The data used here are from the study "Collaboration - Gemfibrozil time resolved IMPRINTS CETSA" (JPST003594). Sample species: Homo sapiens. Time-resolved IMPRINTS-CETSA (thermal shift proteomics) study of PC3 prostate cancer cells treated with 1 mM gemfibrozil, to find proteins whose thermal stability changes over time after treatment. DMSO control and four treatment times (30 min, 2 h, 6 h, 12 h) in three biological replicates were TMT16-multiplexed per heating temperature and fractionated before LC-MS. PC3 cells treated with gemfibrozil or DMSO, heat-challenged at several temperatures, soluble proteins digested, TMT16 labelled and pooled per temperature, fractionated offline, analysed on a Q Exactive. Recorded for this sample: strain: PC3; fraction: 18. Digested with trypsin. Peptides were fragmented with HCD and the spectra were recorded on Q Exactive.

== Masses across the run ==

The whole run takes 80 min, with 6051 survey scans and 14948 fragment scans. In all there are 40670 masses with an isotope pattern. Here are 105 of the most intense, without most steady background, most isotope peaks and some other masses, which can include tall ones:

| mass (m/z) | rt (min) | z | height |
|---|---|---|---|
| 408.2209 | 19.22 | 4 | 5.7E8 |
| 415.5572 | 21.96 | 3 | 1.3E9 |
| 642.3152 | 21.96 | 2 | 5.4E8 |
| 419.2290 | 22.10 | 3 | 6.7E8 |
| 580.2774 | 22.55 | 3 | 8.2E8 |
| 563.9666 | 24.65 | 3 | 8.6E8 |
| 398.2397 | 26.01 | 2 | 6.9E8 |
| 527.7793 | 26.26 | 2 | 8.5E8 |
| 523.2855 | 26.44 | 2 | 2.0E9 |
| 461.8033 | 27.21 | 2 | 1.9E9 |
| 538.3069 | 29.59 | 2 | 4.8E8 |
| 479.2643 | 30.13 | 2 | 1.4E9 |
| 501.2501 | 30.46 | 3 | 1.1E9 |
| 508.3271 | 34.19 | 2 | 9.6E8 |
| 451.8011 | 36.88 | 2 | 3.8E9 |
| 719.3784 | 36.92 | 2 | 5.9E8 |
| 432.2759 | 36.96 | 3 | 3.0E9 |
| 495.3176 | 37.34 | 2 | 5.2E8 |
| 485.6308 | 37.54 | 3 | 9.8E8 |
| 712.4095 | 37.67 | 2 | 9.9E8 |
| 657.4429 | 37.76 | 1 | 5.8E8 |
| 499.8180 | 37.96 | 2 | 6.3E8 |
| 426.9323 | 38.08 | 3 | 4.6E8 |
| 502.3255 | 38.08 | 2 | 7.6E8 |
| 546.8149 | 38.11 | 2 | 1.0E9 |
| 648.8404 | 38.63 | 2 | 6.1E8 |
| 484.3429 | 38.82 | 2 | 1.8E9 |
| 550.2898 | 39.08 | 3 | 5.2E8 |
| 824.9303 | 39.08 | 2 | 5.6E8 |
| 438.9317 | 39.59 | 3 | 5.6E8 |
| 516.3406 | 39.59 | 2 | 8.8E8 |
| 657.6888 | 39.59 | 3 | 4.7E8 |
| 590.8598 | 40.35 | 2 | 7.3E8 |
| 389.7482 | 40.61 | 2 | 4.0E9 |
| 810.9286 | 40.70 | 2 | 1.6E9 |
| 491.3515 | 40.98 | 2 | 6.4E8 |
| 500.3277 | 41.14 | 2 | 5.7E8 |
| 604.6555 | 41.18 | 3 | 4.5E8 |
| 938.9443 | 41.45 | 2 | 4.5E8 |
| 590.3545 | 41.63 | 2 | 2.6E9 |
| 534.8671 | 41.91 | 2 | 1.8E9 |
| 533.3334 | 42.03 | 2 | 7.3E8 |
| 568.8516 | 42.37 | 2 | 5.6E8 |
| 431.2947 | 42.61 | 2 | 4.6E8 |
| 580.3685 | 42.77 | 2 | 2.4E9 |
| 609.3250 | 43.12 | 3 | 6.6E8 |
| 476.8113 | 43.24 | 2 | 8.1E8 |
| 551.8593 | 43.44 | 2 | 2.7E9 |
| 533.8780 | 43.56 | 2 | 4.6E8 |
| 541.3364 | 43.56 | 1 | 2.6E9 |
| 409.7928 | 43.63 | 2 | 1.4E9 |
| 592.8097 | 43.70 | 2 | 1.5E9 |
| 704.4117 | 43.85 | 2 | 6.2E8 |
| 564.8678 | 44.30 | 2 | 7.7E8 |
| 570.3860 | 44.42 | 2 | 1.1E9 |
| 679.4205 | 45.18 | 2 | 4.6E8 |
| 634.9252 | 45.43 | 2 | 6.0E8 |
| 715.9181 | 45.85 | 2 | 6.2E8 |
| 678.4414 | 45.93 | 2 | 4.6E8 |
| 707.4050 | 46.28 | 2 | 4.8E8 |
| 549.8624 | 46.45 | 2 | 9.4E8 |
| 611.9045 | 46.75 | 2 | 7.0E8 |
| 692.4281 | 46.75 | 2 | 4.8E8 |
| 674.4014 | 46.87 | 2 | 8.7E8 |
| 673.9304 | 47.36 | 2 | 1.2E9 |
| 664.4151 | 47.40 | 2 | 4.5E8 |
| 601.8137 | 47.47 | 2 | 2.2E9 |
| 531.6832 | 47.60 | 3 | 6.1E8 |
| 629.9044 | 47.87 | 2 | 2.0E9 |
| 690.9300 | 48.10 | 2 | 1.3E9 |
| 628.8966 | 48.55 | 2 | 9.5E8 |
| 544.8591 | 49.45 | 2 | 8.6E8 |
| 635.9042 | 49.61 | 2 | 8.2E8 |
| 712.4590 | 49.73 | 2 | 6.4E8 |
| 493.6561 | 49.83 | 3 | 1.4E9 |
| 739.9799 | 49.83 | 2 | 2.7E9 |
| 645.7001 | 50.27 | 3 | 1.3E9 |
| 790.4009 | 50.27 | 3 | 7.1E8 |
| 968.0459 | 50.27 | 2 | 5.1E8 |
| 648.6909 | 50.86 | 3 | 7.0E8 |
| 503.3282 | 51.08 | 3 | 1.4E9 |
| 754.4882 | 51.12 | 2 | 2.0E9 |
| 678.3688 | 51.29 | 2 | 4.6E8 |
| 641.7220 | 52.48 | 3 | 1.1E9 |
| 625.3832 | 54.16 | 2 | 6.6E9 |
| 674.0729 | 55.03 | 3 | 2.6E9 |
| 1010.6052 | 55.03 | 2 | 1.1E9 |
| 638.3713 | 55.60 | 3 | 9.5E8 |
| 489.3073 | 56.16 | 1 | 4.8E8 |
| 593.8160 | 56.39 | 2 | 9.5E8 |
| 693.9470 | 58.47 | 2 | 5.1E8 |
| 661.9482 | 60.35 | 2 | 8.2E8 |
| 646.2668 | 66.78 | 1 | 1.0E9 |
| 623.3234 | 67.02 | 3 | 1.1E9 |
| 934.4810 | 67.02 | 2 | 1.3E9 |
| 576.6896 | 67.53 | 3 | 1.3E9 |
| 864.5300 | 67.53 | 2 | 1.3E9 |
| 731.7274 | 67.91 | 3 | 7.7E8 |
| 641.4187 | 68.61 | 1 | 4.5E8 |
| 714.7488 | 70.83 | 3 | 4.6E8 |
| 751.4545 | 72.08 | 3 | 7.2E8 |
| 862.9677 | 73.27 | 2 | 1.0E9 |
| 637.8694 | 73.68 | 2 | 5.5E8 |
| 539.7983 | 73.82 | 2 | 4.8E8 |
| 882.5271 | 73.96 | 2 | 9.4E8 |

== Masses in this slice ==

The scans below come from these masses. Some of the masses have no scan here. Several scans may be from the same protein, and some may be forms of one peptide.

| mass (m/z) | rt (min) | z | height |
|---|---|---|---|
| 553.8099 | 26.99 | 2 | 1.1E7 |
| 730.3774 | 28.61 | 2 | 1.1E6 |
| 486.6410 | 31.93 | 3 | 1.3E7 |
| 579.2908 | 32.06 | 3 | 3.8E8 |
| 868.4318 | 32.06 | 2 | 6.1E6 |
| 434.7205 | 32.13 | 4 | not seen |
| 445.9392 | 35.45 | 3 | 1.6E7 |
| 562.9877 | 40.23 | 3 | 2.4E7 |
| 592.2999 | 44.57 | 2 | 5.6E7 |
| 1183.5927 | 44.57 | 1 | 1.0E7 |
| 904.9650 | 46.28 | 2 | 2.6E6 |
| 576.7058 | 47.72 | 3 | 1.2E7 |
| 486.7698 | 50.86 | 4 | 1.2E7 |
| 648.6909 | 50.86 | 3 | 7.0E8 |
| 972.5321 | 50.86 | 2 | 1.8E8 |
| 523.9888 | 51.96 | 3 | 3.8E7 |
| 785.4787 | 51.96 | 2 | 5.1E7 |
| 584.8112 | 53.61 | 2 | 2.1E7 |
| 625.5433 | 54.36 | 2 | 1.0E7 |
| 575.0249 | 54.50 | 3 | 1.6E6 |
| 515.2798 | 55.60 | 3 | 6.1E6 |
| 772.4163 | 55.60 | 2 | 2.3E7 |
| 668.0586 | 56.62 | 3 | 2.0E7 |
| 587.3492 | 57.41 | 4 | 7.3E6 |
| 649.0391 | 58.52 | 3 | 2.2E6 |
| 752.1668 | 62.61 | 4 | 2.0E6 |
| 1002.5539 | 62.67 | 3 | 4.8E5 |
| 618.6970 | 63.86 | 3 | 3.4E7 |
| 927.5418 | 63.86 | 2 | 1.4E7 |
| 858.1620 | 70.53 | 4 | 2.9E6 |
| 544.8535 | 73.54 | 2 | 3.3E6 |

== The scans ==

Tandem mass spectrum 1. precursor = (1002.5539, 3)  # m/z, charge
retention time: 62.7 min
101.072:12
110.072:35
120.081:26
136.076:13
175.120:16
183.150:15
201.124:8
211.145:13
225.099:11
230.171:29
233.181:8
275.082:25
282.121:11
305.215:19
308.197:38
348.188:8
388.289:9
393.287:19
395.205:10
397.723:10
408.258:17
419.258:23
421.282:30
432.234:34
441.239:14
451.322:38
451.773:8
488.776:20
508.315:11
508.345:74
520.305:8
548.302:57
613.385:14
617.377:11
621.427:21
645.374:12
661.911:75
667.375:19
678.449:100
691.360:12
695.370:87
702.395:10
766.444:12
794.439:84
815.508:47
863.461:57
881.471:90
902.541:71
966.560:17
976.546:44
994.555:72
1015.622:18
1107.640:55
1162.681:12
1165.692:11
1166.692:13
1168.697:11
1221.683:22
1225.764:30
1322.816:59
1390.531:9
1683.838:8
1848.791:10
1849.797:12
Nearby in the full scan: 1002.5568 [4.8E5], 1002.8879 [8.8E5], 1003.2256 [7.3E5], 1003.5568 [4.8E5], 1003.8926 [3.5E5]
Possible sequences:
1. (tmtpro)-NEFVSLINC(cam)SSQPPLISHGIGK(tmtpro) - 0.99
Source protein: Double-stranded RNA-binding protein Staufen homolog 1 (STAU1, O95793)
Annotation:
Q immonium	101.072
H immonium	110.072
F immonium	120.081
int PL-CO	183.150
int SL	201.124
int PL	211.145
int SH	225.099
int NC(cam)	275.082
int SHG	282.121
cleaved tag	305.215
int PPL	308.197
int ISHG	395.205
y5++	408.258
b1	419.258
int PPLI	421.282
y1	451.322
y6++	451.773
y7++	508.315
y2	508.345
a2	520.305
b2	548.302
y9++	613.385
y3	621.427
int PPLISH	645.374
y10++	661.911
a3	667.375
y4	678.449
b3	695.370
a4	766.444
b4	794.439
y5	815.508
b5-H2O	863.461
b5	881.471
y6	902.541
a6	966.560
b6-H2O	976.546
b6	994.555
y7	1015.622
b7	1107.640
b8	1221.683
y9	1225.764
y10	1322.816
b12	1683.838

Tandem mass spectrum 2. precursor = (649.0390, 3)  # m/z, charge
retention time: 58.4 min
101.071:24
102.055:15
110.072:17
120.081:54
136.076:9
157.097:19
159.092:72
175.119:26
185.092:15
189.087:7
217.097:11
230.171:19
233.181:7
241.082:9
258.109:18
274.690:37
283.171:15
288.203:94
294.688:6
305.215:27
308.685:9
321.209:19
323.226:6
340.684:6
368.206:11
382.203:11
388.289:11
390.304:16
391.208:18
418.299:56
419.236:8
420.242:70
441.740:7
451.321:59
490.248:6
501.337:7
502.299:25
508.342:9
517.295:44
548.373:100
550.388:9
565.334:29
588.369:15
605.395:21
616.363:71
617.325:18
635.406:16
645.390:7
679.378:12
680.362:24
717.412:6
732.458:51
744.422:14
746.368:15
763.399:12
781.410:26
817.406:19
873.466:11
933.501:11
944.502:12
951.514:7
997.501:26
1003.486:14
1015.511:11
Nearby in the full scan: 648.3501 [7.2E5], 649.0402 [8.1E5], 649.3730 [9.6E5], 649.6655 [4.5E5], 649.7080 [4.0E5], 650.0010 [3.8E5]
Possible sequences:
1. (tmtpro)-IM(ox)N(deam)TFSVVPSPK(tmtpro) - 0.99
Source protein: Tubulin beta chain (TUBB, P07437) (or a close relative)
Annotation:
F immonium	120.081
y2++	274.690
cleaved tag	305.215
a1	390.304
b1	418.299
y1	451.321
b2-CH4SO	501.337
y2	548.373
b2	565.334
b3-CH4SO	616.363
y3	635.406
b3	680.362
b4-CH4SO	717.412
y4	732.458
b4-H2O	763.399
b4	781.410
b6-CH4SO	951.514
b6-H2O	997.501
b6	1015.511

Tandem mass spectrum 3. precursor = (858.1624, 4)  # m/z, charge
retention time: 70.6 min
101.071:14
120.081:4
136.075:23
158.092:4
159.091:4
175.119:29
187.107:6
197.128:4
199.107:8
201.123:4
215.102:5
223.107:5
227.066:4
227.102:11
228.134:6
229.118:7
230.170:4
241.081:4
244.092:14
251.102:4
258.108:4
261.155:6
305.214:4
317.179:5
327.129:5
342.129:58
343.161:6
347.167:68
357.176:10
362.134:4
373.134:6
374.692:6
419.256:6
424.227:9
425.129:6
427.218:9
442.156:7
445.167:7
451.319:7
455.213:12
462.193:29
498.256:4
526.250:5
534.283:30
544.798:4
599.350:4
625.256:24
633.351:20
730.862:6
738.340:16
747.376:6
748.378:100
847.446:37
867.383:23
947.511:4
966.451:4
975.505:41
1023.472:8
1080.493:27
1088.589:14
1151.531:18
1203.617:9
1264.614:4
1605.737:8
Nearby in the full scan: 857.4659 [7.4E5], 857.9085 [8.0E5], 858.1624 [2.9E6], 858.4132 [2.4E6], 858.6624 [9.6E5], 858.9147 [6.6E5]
Possible sequences:
1. (tmtpro)-NDVDVQIDQESYLPEDIAGGVEIYN(deam)GDR picked at isotope +1 - 0.90
Source protein: V-type proton ATPase subunit E 1 (ATP6V1E1, P36543)
Annotation:
Q immonium	101.071
Y immonium	136.075
y1-NH3	158.092
y1	175.119
int DV-CO	187.107
int PE-CO	199.107
int ID-CO	201.123
int DV	215.102
int SY-CO	223.107
int PE	227.102
int VQ	228.134
int ID	229.118
int DQ	244.092
int SY	251.102
int QE	258.108
cleaved tag	305.214
int PED	342.129
int DVQ	343.161
y3	347.167
int QID	357.176
int DQE	373.134
b1	419.256
y4-NH3	445.167
int LPED	455.213
y4	462.193
int PEDIA	526.250
b2	534.283
y5	625.256
b3	633.351
y6	738.340
b4	748.378
b5	847.446
y7	867.383
a6	947.511
y8	966.451
b6	975.505
y9	1023.472
y10	1080.493
b7	1088.589
y11	1151.531
b8	1203.617
y12	1264.614
y15	1605.737

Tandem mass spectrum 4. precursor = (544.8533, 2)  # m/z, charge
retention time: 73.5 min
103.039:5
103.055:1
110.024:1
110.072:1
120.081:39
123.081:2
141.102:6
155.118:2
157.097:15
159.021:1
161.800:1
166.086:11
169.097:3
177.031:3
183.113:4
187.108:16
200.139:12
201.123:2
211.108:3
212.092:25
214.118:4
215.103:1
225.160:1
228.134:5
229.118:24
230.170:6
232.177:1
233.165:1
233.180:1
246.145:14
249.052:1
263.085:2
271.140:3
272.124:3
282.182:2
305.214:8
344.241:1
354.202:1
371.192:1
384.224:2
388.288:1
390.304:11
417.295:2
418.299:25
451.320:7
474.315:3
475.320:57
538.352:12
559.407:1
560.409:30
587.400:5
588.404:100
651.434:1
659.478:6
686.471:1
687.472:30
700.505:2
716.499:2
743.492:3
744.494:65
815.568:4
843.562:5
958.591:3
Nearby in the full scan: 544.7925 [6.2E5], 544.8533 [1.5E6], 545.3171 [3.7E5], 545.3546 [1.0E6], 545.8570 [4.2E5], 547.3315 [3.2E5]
Possible sequences:
1. (tmtpro)-LGLVGVNL - 0.99
Source protein: ATP-citrate synthase (ACLY, P53396)
Annotation:
int VG	157.097
int VN	214.118
y2-H2O	228.134
y2-NH3	229.118
y2	246.145
int GVN	271.140
cleaved tag	305.214
y4-H2O	384.224
a1	390.304
b1	418.299
b2	475.320
a3	560.409
b3	588.404
a4	659.478
b4	687.472
a5	716.499
b5	744.494
a6	815.568
b6	843.562

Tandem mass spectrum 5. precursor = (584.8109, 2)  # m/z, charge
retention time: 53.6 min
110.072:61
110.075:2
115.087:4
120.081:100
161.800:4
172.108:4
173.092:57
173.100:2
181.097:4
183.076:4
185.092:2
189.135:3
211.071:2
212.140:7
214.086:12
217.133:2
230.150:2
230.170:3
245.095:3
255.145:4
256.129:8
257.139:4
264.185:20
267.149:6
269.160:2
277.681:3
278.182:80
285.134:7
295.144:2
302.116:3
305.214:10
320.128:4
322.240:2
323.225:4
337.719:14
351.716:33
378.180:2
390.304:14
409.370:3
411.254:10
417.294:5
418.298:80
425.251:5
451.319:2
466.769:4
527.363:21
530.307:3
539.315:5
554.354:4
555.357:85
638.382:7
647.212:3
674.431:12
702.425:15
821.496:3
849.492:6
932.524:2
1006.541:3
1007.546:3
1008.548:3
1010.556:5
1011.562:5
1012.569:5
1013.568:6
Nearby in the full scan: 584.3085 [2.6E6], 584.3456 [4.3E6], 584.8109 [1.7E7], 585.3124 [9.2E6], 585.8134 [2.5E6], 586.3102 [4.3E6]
Possible sequences:
1. (tmtpro)-LHFFM(ox)PG - 0.95
Source protein: Tubulin beta chain (TUBB, P07437) (or a close relative)
Annotation:
H immonium	110.072
F immonium	120.081
y2	173.092
int M(ox)P	245.095
y3-CH4SO	256.129
int HF-CO	257.139
int FF-CO	267.149
int HF	285.134
int FF	295.144
y3-H2O	302.116
cleaved tag	305.214
y3	320.128
a1	390.304
b1	418.298
b4++	425.251
a2	527.363
b2	555.357
a3	674.431
b3	702.425
a4	821.496
b4	849.492

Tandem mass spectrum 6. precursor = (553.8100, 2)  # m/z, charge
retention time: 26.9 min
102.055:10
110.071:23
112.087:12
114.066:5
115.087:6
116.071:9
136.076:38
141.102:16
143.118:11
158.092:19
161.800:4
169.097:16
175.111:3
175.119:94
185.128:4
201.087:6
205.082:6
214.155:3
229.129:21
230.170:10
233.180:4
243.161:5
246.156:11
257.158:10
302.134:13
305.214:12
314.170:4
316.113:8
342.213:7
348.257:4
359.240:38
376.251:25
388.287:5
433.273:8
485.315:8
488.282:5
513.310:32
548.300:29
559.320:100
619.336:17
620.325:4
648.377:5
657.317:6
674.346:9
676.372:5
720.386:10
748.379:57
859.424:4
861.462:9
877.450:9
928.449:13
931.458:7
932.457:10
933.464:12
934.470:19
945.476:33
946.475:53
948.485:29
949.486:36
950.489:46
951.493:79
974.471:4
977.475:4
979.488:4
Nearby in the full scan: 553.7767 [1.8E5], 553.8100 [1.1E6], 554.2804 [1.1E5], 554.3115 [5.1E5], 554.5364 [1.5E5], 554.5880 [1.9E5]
Possible sequences:
1. (tmtpro)-QDAEIAR - 0.99
Source protein: Protein S100-A6 (S100A6, P06703)
Annotation:
E immonium	102.055
R-NH3 immonium	112.087
y1-NH3	158.092
y1	175.119
y2-NH3	229.129
y2	246.156
cleaved tag	305.214
int AEI	314.170
int DAE	316.113
y3-NH3	342.213
y3	359.240
b1	433.273
y4	488.282
b2	548.300
y5	559.320
b3	619.336
y6-NH3	657.317
y6	674.346
a4	720.386
b4	748.379
b5	861.462

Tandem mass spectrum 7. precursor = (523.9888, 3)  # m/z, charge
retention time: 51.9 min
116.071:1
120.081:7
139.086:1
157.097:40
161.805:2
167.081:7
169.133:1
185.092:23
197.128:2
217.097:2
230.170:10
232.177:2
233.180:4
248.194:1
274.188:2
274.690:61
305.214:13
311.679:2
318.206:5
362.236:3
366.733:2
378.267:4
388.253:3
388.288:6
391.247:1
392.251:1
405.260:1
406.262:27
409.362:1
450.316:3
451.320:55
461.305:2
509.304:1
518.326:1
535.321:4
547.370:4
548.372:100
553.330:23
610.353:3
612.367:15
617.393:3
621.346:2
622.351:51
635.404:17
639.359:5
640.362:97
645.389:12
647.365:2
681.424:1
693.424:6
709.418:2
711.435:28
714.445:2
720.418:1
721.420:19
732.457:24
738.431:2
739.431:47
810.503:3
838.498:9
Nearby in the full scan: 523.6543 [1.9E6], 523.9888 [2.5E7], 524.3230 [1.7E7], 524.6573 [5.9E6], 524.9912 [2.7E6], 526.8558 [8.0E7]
Relative to scan 2, the neutral mass is about 375.15 Da lighter. The peaks in common include that scan's y1, y2, y2++, y3 and y4. Shifted by that mass: that scan's b4 to 406.262 (b1 here), b6 to 640.362 (b3 here).
Possible sequences:
1. (tmtpro)-TFSVVPSPK(tmtpro) - 0.99
Source protein: Tubulin beta chain (TUBB, P07437) (or a close relative)
Annotation:
F immonium	120.081
int PS-CO	157.097
int PS-H2O	167.081
int VP-CO	169.133
int PS	185.092
int VP	197.128
y2++	274.690
cleaved tag	305.214
y3++	318.206
y4++	366.733
a1	378.267
b1	406.262
y1	451.320
b2-H2O	535.321
y2	548.372
b2	553.330
a3	612.367
y3-H2O	617.393
b3-H2O	622.351
y3	635.404
b3	640.362
a4	711.435
y4-H2O	714.445
b4-H2O	721.420
y4	732.457
b4	739.431
a5	810.503
b5	838.498

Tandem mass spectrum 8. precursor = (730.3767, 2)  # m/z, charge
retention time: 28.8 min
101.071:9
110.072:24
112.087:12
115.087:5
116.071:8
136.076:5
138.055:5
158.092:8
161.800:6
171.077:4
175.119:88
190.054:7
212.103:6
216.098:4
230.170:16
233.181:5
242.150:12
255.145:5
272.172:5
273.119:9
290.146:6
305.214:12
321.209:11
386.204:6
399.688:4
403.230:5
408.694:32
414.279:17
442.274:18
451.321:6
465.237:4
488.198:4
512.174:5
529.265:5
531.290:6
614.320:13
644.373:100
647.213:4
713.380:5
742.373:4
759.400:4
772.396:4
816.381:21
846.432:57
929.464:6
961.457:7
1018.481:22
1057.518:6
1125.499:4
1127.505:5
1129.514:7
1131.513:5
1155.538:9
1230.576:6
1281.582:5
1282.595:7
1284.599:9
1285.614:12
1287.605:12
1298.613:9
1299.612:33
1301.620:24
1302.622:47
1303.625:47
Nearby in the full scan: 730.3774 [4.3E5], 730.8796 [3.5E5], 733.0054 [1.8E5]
Possible sequences:
1. (tmtpro)-HGDSDLQLDR - 0.99
Source protein: Tubulin beta chain (TUBB, P07437)
Annotation:
Q immonium	101.071
H immonium	110.072
R-NH3 immonium	112.087
y1-NH3	158.092
y1	175.119
int LQ	242.150
y2-NH3	273.119
y2	290.146
cleaved tag	305.214
y3-NH3	386.204
b5-H2O++	399.688
y3	403.230
b5++	408.694
a1	414.279
b1	442.274
b6++	465.237
b7++	529.265
y4	531.290
b3	614.320
y5	644.373
y6-NH3	742.373
y6	759.400
b5	816.381
y7	846.432
b6	929.464
y8	961.457
y9	1018.481
b7	1057.518

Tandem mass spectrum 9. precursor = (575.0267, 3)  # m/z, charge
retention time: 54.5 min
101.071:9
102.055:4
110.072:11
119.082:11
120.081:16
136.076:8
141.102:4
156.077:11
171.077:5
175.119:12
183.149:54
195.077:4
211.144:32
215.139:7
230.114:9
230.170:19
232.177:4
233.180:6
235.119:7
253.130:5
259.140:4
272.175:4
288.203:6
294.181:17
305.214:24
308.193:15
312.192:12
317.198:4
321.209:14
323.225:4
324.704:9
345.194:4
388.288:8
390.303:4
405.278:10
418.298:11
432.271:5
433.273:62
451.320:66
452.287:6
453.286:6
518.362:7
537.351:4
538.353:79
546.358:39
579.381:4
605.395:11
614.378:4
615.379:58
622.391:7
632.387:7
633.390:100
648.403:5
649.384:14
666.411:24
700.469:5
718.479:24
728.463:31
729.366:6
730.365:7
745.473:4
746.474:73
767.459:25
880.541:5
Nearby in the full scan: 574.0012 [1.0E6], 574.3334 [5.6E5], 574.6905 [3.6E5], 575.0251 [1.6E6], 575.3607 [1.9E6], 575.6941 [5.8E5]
Possible sequences:
1. (tmtpro)-QLSLPLTQSK(tmtpro) - 0.99
Source protein: Myotubularin-related protein 12 (MTMR12, Q9C0I1)
Annotation:
Q immonium	101.071
int LP-CO	183.149
int LP	211.144
int LT	215.139
int TQ	230.114
int PLT-H2O	294.181
cleaved tag	305.214
int PLT	312.192
y3-H2O++	324.704
a1	405.278
b1	433.273
y1	451.320
a2	518.362
y2	538.353
b2	546.358
a3	605.395
b3-H2O	615.379
b3	633.390
y3-H2O	648.403
y3-NH3	649.384
y3	666.411
a4	718.479
b4-H2O	728.463
b4	746.474
y4	767.459
y5	880.541

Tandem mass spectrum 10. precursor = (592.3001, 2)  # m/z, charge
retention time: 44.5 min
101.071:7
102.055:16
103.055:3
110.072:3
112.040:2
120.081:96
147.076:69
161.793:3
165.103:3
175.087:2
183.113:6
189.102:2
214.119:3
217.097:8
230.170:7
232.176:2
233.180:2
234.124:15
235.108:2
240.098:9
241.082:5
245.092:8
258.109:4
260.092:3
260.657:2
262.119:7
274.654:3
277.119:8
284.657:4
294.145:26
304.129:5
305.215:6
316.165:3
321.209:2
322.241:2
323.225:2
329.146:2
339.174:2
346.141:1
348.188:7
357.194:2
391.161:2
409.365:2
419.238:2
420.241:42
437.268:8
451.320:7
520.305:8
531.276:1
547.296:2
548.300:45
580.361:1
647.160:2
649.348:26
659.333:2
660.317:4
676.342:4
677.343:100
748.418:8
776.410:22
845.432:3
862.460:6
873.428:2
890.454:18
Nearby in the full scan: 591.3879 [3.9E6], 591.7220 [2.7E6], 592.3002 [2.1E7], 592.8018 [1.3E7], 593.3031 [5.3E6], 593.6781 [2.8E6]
Possible sequences:
1. (tmtpro)-DQEVNFQ - 0.99
Source protein: Protein S100-A6 (S100A6, P06703)
Annotation:
Q immonium	101.071
E immonium	102.055
F immonium	120.081
y1	147.076
int VN	214.119
int NF-CO	234.124
int QE-H2O	240.098
int QE	258.109
int NF	262.119
y2-NH3	277.119
y2	294.145
cleaved tag	305.215
y3-NH3	391.161
b1	420.241
a2	520.305
b2-NH3	531.276
b2	548.300
a3	649.348
b3-H2O	659.333
b3-NH3	660.317
b3	677.343
a4	748.418
b4	776.410
a5	862.460
b5-NH3	873.428
b5	890.454

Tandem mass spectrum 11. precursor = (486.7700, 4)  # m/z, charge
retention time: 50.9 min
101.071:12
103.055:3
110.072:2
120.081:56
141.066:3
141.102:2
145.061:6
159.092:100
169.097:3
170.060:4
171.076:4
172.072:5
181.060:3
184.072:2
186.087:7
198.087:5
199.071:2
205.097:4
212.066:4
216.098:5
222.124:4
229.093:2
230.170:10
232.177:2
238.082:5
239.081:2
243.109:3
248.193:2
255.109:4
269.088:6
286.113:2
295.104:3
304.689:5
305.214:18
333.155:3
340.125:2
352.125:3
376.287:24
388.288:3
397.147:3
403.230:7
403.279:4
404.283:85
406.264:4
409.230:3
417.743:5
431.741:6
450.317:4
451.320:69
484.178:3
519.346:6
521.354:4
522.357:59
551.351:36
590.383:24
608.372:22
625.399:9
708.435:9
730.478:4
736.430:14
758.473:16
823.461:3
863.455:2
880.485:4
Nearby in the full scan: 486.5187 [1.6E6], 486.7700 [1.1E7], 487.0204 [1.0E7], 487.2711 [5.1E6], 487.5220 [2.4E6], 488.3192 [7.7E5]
Possible sequences:
1. (tmtpro)-VFGQSGAGNNWAK(tmtpro) - 0.99
Source protein: Tubulin beta chain (TUBB, P07437) (or a close relative)
Annotation:
Q immonium	101.071
F immonium	120.081
int SG	145.061
W immonium	159.092
int GN	172.072
int GQ	186.087
int QS-H2O	198.087
int FG	205.097
int QS	216.098
int NN	229.093
int AGN	243.109
int GNN	286.113
cleaved tag	305.214
int FGQ	333.155
a1	376.287
y4-NH3++	403.230
b1	404.283
y1	451.320
y2	522.357
b2	551.351
b3	608.372
y3	708.435
b4	736.430
b5	823.461
b6-NH3	863.455
b6	880.485

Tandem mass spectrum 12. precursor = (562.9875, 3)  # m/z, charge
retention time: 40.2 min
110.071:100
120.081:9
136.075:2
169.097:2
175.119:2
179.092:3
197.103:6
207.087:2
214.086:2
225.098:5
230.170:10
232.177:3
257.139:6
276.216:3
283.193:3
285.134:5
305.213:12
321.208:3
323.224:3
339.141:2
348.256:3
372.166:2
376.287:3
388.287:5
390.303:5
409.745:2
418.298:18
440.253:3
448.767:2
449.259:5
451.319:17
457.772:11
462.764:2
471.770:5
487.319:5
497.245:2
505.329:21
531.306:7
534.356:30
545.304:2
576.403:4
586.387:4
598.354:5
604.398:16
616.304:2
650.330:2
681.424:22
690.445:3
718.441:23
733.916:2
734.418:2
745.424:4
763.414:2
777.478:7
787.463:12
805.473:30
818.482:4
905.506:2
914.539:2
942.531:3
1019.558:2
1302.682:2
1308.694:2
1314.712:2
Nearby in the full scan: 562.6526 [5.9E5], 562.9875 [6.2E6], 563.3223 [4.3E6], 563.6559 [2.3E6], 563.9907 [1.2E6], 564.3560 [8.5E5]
Possible sequences:
1. (tmtpro)-LSVNSHFM(ox)K(tmtpro) - 0.99
Source protein: Acyl carrier protein, mitochondrial (NDUFAB1, O14561)
Annotation:
H immonium	110.071
F immonium	120.081
int SH-CO	197.103
int SH-H2O	207.087
int SH	225.098
int HF-CO	257.139
int HF	285.134
cleaved tag	305.213
int NSH	339.141
int SHF	372.166
a1	390.303
b1	418.298
y1	451.319
b6-H2O++	462.764
b6++	471.770
b2-H2O	487.319
b2	505.329
y2-CH4SO	534.356
b7++	545.304
a3	576.403
b3-H2O	586.387
y2	598.354
b3	604.398
y3-CH4SO	681.424
a4	690.445
b4	718.441
y3	745.424
a5	777.478
b5-H2O	787.463
b5	805.473
y4-CH4SO	818.482
a6	914.539
b6	942.531
y6-CH4SO	1019.558

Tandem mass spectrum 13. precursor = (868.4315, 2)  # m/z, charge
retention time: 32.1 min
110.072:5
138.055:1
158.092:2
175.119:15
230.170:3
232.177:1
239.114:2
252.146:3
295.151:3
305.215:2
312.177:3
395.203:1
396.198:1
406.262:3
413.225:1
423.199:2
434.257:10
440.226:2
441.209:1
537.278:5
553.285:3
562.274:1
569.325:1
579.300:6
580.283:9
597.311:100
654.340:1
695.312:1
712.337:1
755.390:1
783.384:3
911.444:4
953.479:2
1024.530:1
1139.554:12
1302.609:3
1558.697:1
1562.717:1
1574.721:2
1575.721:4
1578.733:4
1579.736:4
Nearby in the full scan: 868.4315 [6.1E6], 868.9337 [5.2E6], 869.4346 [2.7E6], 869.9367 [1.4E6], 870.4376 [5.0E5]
Possible sequences:
1. (tmtpro)-EYGEQIDPSTHR - 0.99
Source protein: Protein canopy homolog 2 (CNPY2, Q9Y2B0)
Annotation:
H immonium	110.072
y1-NH3	158.092
y1	175.119
int TH	239.114
y2-NH3	295.151
cleaved tag	305.215
y2	312.177
y3-NH3	396.198
a1	406.262
y3	413.225
int PSTH	423.199
b1	434.257
a2	569.325
y5-NH3	580.283
b3	654.340
y6-NH3	695.312
y6	712.337
a4	755.390
b4	783.384
b5	911.444
y8	953.479
b6	1024.530
b7	1139.554
y11	1302.609

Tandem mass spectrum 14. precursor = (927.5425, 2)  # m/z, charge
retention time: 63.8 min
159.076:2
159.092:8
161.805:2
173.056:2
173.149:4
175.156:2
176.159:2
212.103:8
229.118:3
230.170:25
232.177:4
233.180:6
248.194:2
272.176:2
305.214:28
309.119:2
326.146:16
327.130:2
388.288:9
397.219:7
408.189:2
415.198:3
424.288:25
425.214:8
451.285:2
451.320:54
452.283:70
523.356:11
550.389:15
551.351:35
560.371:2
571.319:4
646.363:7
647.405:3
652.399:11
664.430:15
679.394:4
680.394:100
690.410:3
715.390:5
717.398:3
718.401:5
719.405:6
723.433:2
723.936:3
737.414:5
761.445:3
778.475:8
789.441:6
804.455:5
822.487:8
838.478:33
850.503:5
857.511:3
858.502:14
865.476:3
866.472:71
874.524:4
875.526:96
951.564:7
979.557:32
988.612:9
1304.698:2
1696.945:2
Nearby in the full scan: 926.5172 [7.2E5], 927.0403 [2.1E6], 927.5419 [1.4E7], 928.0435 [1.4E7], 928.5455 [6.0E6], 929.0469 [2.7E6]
Possible sequences:
1. (tmtpro)-FVEWIPNNVK(tmtpro) - 0.99
Source protein: Tubulin beta chain (TUBB, P07437) (or a close relative)
Annotation:
W immonium	159.092
int PN	212.103
int VE	229.118
cleaved tag	305.214
int PNN	326.146
int VEW	415.198
a1	424.288
int PNNV	425.214
y1	451.320
b1	452.283
a2	523.356
y2	550.389
b2	551.351
y3-NH3	647.405
a3	652.399
y3	664.430
b3	680.394
y4-NH3	761.445
y4	778.475
a4	838.478
y5-NH3	858.502
b4	866.472
y5	875.526
a5	951.564
b5	979.557
y6	988.612
b8	1304.698

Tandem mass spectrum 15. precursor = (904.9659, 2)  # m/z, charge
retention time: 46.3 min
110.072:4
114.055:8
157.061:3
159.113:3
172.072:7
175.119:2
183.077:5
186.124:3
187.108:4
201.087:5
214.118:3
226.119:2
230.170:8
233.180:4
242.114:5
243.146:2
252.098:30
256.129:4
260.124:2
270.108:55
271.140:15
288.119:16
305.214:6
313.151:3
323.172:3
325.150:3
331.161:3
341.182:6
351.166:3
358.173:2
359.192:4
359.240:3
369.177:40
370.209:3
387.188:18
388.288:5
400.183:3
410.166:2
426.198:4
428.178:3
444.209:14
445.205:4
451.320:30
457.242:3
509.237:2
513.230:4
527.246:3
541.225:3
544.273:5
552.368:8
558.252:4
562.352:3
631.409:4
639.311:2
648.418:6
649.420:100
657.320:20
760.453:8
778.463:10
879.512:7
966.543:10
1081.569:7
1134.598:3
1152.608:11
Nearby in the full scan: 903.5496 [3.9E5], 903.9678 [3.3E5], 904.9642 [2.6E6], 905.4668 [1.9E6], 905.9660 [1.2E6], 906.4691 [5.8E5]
Possible sequences:
1. (ac)-ASSVGNVADSTEPTK(tmtpro) - 0.99
Source protein: UDP-N-acetylglucosamine--peptide N-acetylglucosaminyltransferase 110 kDa subunit (OGT, O15294)
Annotation:
b1	114.055
int SV-CO	159.113
int GN	172.072
b2-H2O	183.077
int NV-CO	186.124
int SV	187.108
b2	201.087
int NV	214.118
a3	260.124
b3-H2O	270.108
int VGN	271.140
b3	288.119
cleaved tag	305.214
int SSVG	331.161
int SVGN	358.173
a4	359.192
b4-H2O	369.177
int VGNV	370.209
b4	387.188
int NVAD	400.183
b5-H2O	426.198
b5	444.209
y1	451.320
b6-NH3	541.225
y2	552.368
b6	558.252
y3-H2O	631.409
b7-H2O	639.311
y3	649.420
b7	657.320
y4-H2O	760.453
y4	778.463
y5	879.512
y6	966.543
y7	1081.569
y8-H2O	1134.598
y8	1152.608

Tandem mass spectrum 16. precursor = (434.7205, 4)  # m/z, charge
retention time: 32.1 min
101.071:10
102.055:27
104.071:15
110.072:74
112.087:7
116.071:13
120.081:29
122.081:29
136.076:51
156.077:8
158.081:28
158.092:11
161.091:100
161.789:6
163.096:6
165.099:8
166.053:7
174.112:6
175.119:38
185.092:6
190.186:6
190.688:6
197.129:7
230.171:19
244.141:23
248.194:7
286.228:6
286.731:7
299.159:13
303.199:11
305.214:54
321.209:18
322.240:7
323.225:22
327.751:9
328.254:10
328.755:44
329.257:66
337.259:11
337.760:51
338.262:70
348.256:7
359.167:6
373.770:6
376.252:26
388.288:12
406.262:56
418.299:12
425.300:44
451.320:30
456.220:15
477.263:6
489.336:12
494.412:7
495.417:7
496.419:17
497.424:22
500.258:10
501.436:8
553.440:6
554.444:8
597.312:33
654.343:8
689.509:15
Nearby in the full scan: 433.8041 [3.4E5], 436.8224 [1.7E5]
Possible sequences:
1. (tmtpro)-EYGEQIDPSTHR - 0.90
Source protein: Protein canopy homolog 2 (CNPY2, Q9Y2B0)
Annotation:
Q immonium	101.071
E immonium	102.055
H immonium	110.072
R-NH3 immonium	112.087
Y immonium	136.076
y1-NH3	158.092
y1	175.119
y5++	299.159
cleaved tag	305.214
a1	406.262
y4	500.258
b3	654.343

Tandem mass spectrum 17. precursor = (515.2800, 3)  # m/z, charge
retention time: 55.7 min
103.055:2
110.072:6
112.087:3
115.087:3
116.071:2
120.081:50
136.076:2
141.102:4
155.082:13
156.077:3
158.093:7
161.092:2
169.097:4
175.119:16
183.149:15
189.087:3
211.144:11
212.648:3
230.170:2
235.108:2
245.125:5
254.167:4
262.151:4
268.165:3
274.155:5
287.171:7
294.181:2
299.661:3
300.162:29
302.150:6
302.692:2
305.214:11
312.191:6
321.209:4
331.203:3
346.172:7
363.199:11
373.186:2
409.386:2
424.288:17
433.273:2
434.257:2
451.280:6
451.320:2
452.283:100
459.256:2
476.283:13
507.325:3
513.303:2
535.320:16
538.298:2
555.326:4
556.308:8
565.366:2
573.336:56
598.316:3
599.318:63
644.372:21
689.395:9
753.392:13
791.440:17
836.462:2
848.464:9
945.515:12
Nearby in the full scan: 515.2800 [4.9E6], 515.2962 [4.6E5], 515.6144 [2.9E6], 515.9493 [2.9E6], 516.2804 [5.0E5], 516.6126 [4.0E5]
Possible sequences:
1. (tmtpro)-FM(ox)PGFAPLTSR - 0.99
Source protein: Tubulin beta chain (TUBB, P07437) (or a close relative)
Annotation:
R-NH3 immonium	112.087
F immonium	120.081
int AP-CO	141.102
int PG	155.082
y1-NH3	158.093
int TS-CO	161.092
int AP	169.097
y1	175.119
int PL-CO	183.149
int TS	189.087
int PL	211.144
y2-NH3	245.125
y2	262.151
y5++	287.171
int PLT-H2O	294.181
int PGF	302.150
cleaved tag	305.214
int PLT	312.191
y3-NH3	346.172
y3	363.199
int PGFA	373.186
a1	424.288
b1	452.283
y4-NH3	459.256
y4	476.283
b2-CH4SO	535.320
y5-H2O	555.326
y5-NH3	556.308
y5	573.336
b2	599.318
y6	644.372
b4-CH4SO	689.395
b4	753.392
y7	791.440
b5-CH4SO	836.462
y8	848.464
y9	945.515

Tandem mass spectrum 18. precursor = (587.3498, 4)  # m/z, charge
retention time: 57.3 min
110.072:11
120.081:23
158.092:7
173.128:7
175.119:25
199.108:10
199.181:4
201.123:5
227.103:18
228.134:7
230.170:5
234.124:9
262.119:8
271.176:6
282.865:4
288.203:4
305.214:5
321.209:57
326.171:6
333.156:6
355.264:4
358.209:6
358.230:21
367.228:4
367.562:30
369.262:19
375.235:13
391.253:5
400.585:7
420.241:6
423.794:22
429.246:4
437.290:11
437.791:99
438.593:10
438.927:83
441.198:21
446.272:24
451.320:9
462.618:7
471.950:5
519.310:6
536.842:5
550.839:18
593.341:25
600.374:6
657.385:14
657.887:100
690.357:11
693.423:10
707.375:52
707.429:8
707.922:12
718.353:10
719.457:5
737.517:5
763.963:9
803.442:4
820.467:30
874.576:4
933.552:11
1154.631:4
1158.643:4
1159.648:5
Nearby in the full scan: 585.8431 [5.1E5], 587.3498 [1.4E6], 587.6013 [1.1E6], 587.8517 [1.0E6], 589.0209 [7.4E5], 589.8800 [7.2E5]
Possible sequences:
1. (tmtpro)-K(tmtpro)HPEVDVLINFASLR - 0.99
Source protein: ATP-citrate synthase (ACLY, P53396)
Annotation:
H immonium	110.072
F immonium	120.081
y1-NH3	158.092
int SL-CO	173.128
y1	175.119
int PE-CO	199.108
int SL	201.123
int PE	227.103
int IN	228.134
int NF-CO	234.124
int NF	262.119
y2-NH3	271.176
y2	288.203
cleaved tag	305.214
int PEV	326.171
int NFA	333.156
y3-NH3	358.209
b4+++	367.562
b1++	369.262
y3	375.235
b5+++	400.585
y4-NH3	429.246
b2++	437.791
b6+++	438.927
int PEVD	441.198
y4	446.272
b7+++	471.950
b4++	550.839
y5	593.341
b5++	600.374
b6++	657.887
y6-NH3	690.357
b1	737.517
b8++	763.963
y7-NH3	803.442
y7	820.467
b2	874.576
y8	933.552

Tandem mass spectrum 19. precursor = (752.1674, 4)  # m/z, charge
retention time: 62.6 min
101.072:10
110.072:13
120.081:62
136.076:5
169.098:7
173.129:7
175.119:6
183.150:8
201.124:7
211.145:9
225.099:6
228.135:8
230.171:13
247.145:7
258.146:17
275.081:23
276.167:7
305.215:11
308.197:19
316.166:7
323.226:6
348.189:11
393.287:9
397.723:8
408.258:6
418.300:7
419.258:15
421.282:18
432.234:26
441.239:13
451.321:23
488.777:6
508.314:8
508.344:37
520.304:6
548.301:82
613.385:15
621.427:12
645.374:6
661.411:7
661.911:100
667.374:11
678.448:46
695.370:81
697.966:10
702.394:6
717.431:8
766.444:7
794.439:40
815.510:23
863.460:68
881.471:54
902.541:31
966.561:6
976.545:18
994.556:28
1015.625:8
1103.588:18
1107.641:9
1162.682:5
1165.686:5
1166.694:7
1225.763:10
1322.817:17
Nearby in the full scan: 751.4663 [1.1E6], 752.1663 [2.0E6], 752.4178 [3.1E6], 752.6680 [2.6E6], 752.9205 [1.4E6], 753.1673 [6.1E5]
Same neutral mass as scan 1, in a different charge state and at about the same time. Shared peaks include scan 1's y5++, y6, y7, y7++, y9, y9++, y10 and y10++.
Possible sequences:
1. (tmtpro)-NEFVSLINC(cam)SSQPPLISHGIGK(tmtpro) - 0.99
Source protein: Double-stranded RNA-binding protein Staufen homolog 1 (STAU1, O95793)
Annotation:
Q immonium	101.072
H immonium	110.072
F immonium	120.081
int SL-CO	173.129
int PL-CO	183.150
int SL	201.124
int PL	211.145
int SH	225.099
int IN	228.135
int FV	247.145
int NC(cam)	275.081
cleaved tag	305.215
int PPL	308.197
y5++	408.258
b1	419.258
int PPLI	421.282
y1	451.321
y7++	508.314
y2	508.344
a2	520.304
b2	548.301
y9++	613.385
y3	621.427
int PPLISH	645.374
y10++	661.911
a3	667.374
y4	678.448
b3	695.370
y11-NH3++	717.431
a4	766.444
b4	794.439
y5	815.510
b5-H2O	863.460
b5	881.471
y6	902.541
a6	966.561
b6-H2O	976.545
b6	994.556
y7	1015.625
b7	1107.641
y9	1225.763
y10	1322.817

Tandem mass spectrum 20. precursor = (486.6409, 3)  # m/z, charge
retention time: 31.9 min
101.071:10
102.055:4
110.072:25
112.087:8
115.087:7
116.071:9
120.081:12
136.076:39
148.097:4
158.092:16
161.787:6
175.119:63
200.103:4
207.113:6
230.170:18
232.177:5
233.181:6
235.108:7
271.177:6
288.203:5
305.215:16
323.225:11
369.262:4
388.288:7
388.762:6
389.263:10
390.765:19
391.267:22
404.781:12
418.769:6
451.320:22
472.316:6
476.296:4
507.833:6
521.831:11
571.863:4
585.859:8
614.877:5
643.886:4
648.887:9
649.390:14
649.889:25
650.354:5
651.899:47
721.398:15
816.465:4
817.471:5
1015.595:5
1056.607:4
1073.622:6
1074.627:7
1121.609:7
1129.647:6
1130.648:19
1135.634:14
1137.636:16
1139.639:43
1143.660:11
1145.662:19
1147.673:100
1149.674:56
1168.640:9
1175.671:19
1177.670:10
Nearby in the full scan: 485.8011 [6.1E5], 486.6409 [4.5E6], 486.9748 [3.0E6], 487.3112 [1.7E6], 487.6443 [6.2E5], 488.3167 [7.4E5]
Possible sequences:
1. (tmtpro)-K(tmtpro)AYAQIR - 0.95
Source protein: Alpha-aminoadipic semialdehyde dehydrogenase (ALDH7A1, P49419)
Annotation:
Q immonium	101.071
R-NH3 immonium	112.087
Y immonium	136.076
y1-NH3	158.092
y1	175.119
y2-NH3	271.177
y2	288.203
cleaved tag	305.215
b1++	369.262
b2++	404.781
b4++	521.831
b5++	585.859
y6	721.398

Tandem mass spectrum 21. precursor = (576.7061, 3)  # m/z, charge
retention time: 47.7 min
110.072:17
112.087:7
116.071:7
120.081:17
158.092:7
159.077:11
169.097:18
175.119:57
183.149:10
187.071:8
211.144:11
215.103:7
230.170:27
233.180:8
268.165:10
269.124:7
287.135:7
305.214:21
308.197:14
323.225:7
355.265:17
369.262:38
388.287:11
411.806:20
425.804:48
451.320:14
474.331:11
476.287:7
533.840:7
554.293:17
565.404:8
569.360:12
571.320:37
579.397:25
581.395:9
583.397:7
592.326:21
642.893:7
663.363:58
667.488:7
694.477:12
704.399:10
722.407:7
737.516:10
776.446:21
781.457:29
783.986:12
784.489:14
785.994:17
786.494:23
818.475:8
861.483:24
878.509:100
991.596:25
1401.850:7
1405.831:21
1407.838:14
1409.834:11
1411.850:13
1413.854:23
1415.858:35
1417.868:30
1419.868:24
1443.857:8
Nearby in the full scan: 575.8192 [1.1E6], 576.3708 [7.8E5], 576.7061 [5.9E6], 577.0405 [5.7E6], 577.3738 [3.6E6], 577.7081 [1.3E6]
Possible sequences:
1. (tmtpro)-K(tmtpro)LPPLPAVER - 0.99
Source protein: Double-stranded RNA-binding protein Staufen homolog 1 (STAU1, O95793)
Annotation:
R-NH3 immonium	112.087
y1-NH3	158.092
y1	175.119
int PAV	268.165
y2-NH3	287.135
cleaved tag	305.214
int LPP	308.197
b1++	369.262
b2++	425.804
b3++	474.331
int PPLPA	476.287
y5-NH3	554.293
y5	571.320
b5++	579.397
b1	737.516
y7	781.457
y8-NH3	861.483
y8	878.509
y9	991.596

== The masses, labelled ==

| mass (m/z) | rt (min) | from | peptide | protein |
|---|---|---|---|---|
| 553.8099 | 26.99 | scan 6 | (tmtpro)-QDAEIAR | S100A6 |
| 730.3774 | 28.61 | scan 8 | (tmtpro)-HGDSDLQLDR | TUBB |
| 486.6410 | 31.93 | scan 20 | (tmtpro)-K(tmtpro)AYAQIR | ALDH7A1 |
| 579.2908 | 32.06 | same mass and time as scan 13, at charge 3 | (tmtpro)-EYGEQIDPSTHR | CNPY2 |
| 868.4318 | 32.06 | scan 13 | (tmtpro)-EYGEQIDPSTHR | CNPY2 |
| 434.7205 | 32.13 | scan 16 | (tmtpro)-EYGEQIDPSTHR | CNPY2 |
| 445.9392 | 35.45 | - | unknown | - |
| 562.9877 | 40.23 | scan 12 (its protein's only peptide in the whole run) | (tmtpro)-LSVNSHFM(ox)K(tmtpro) | NDUFAB1 (rests on one peptide) |
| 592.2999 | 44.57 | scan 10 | (tmtpro)-DQEVNFQ | S100A6 |
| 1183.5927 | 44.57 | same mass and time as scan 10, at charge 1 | (tmtpro)-DQEVNFQ | S100A6 |
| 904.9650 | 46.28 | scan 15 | (ac)-ASSVGNVADSTEPTK(tmtpro) | OGT |
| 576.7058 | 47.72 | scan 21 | (tmtpro)-K(tmtpro)LPPLPAVER | STAU1 |
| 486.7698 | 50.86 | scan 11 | (tmtpro)-VFGQSGAGNNWAK(tmtpro) | TUBB (or a close relative) |
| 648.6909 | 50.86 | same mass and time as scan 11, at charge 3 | (tmtpro)-VFGQSGAGNNWAK(tmtpro) | TUBB (or a close relative) |
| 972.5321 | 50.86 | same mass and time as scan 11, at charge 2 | (tmtpro)-VFGQSGAGNNWAK(tmtpro) | TUBB (or a close relative) |
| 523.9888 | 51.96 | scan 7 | (tmtpro)-TFSVVPSPK(tmtpro) | TUBB (or a close relative) |
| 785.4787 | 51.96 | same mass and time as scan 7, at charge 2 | (tmtpro)-TFSVVPSPK(tmtpro) | TUBB (or a close relative) |
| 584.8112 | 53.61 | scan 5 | (tmtpro)-LHFFM(ox)PG | TUBB (or a close relative) |
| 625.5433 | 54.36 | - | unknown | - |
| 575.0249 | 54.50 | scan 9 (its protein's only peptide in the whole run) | (tmtpro)-QLSLPLTQSK(tmtpro) | MTMR12 (rests on one peptide) |
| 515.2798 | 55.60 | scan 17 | (tmtpro)-FM(ox)PGFAPLTSR | TUBB (or a close relative) |
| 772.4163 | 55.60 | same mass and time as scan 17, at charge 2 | (tmtpro)-FM(ox)PGFAPLTSR | TUBB (or a close relative) |
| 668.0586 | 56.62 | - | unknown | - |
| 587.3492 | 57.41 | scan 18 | (tmtpro)-K(tmtpro)HPEVDVLINFASLR | ACLY |
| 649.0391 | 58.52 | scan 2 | (tmtpro)-IM(ox)N(deam)TFSVVPSPK(tmtpro) | TUBB (or a close relative) |
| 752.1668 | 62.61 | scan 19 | (tmtpro)-NEFVSLINC(cam)SSQPPLISHGIGK(tmtpro) | STAU1 |
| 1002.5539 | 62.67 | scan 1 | (tmtpro)-NEFVSLINC(cam)SSQPPLISHGIGK(tmtpro) | STAU1 |
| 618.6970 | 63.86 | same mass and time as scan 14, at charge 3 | (tmtpro)-FVEWIPNNVK(tmtpro) | TUBB (or a close relative) |
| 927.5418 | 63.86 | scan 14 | (tmtpro)-FVEWIPNNVK(tmtpro) | TUBB (or a close relative) |
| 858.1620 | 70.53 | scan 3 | (tmtpro)-NDVDVQIDQESYLPEDIAGGVEIYN(deam)GDR picked at isotope +1 | ATP6V1E1 |
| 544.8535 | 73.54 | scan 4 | (tmtpro)-LGLVGVNL | ACLY |

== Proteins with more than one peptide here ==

- Scans 1, 19 and 21: 2 peptides of Double-stranded RNA-binding protein Staufen homolog 1 (STAU1, O95793). These scans cover residues 251-260 and 515-536 of its 577 residues.
- Scans 2, 5, 7, 8, 11, 14 and 17: 7 peptides of Tubulin beta chain (TUBB, P07437). These scans cover residues 37-46, 91-103, 163-174, 263-276 and 341-350 of its 444 residues. 6 of the peptides could also come from a close relative.
- Scans 4 and 18: 2 peptides of ATP-citrate synthase (ACLY, P53396). These scans cover residues 69-76 and 562-576 of its 1101 residues.
- Scans 6 and 10: 2 peptides of Protein S100-A6 (S100A6, P06703). These scans cover residues 49-55 and 65-71 of its 90 residues.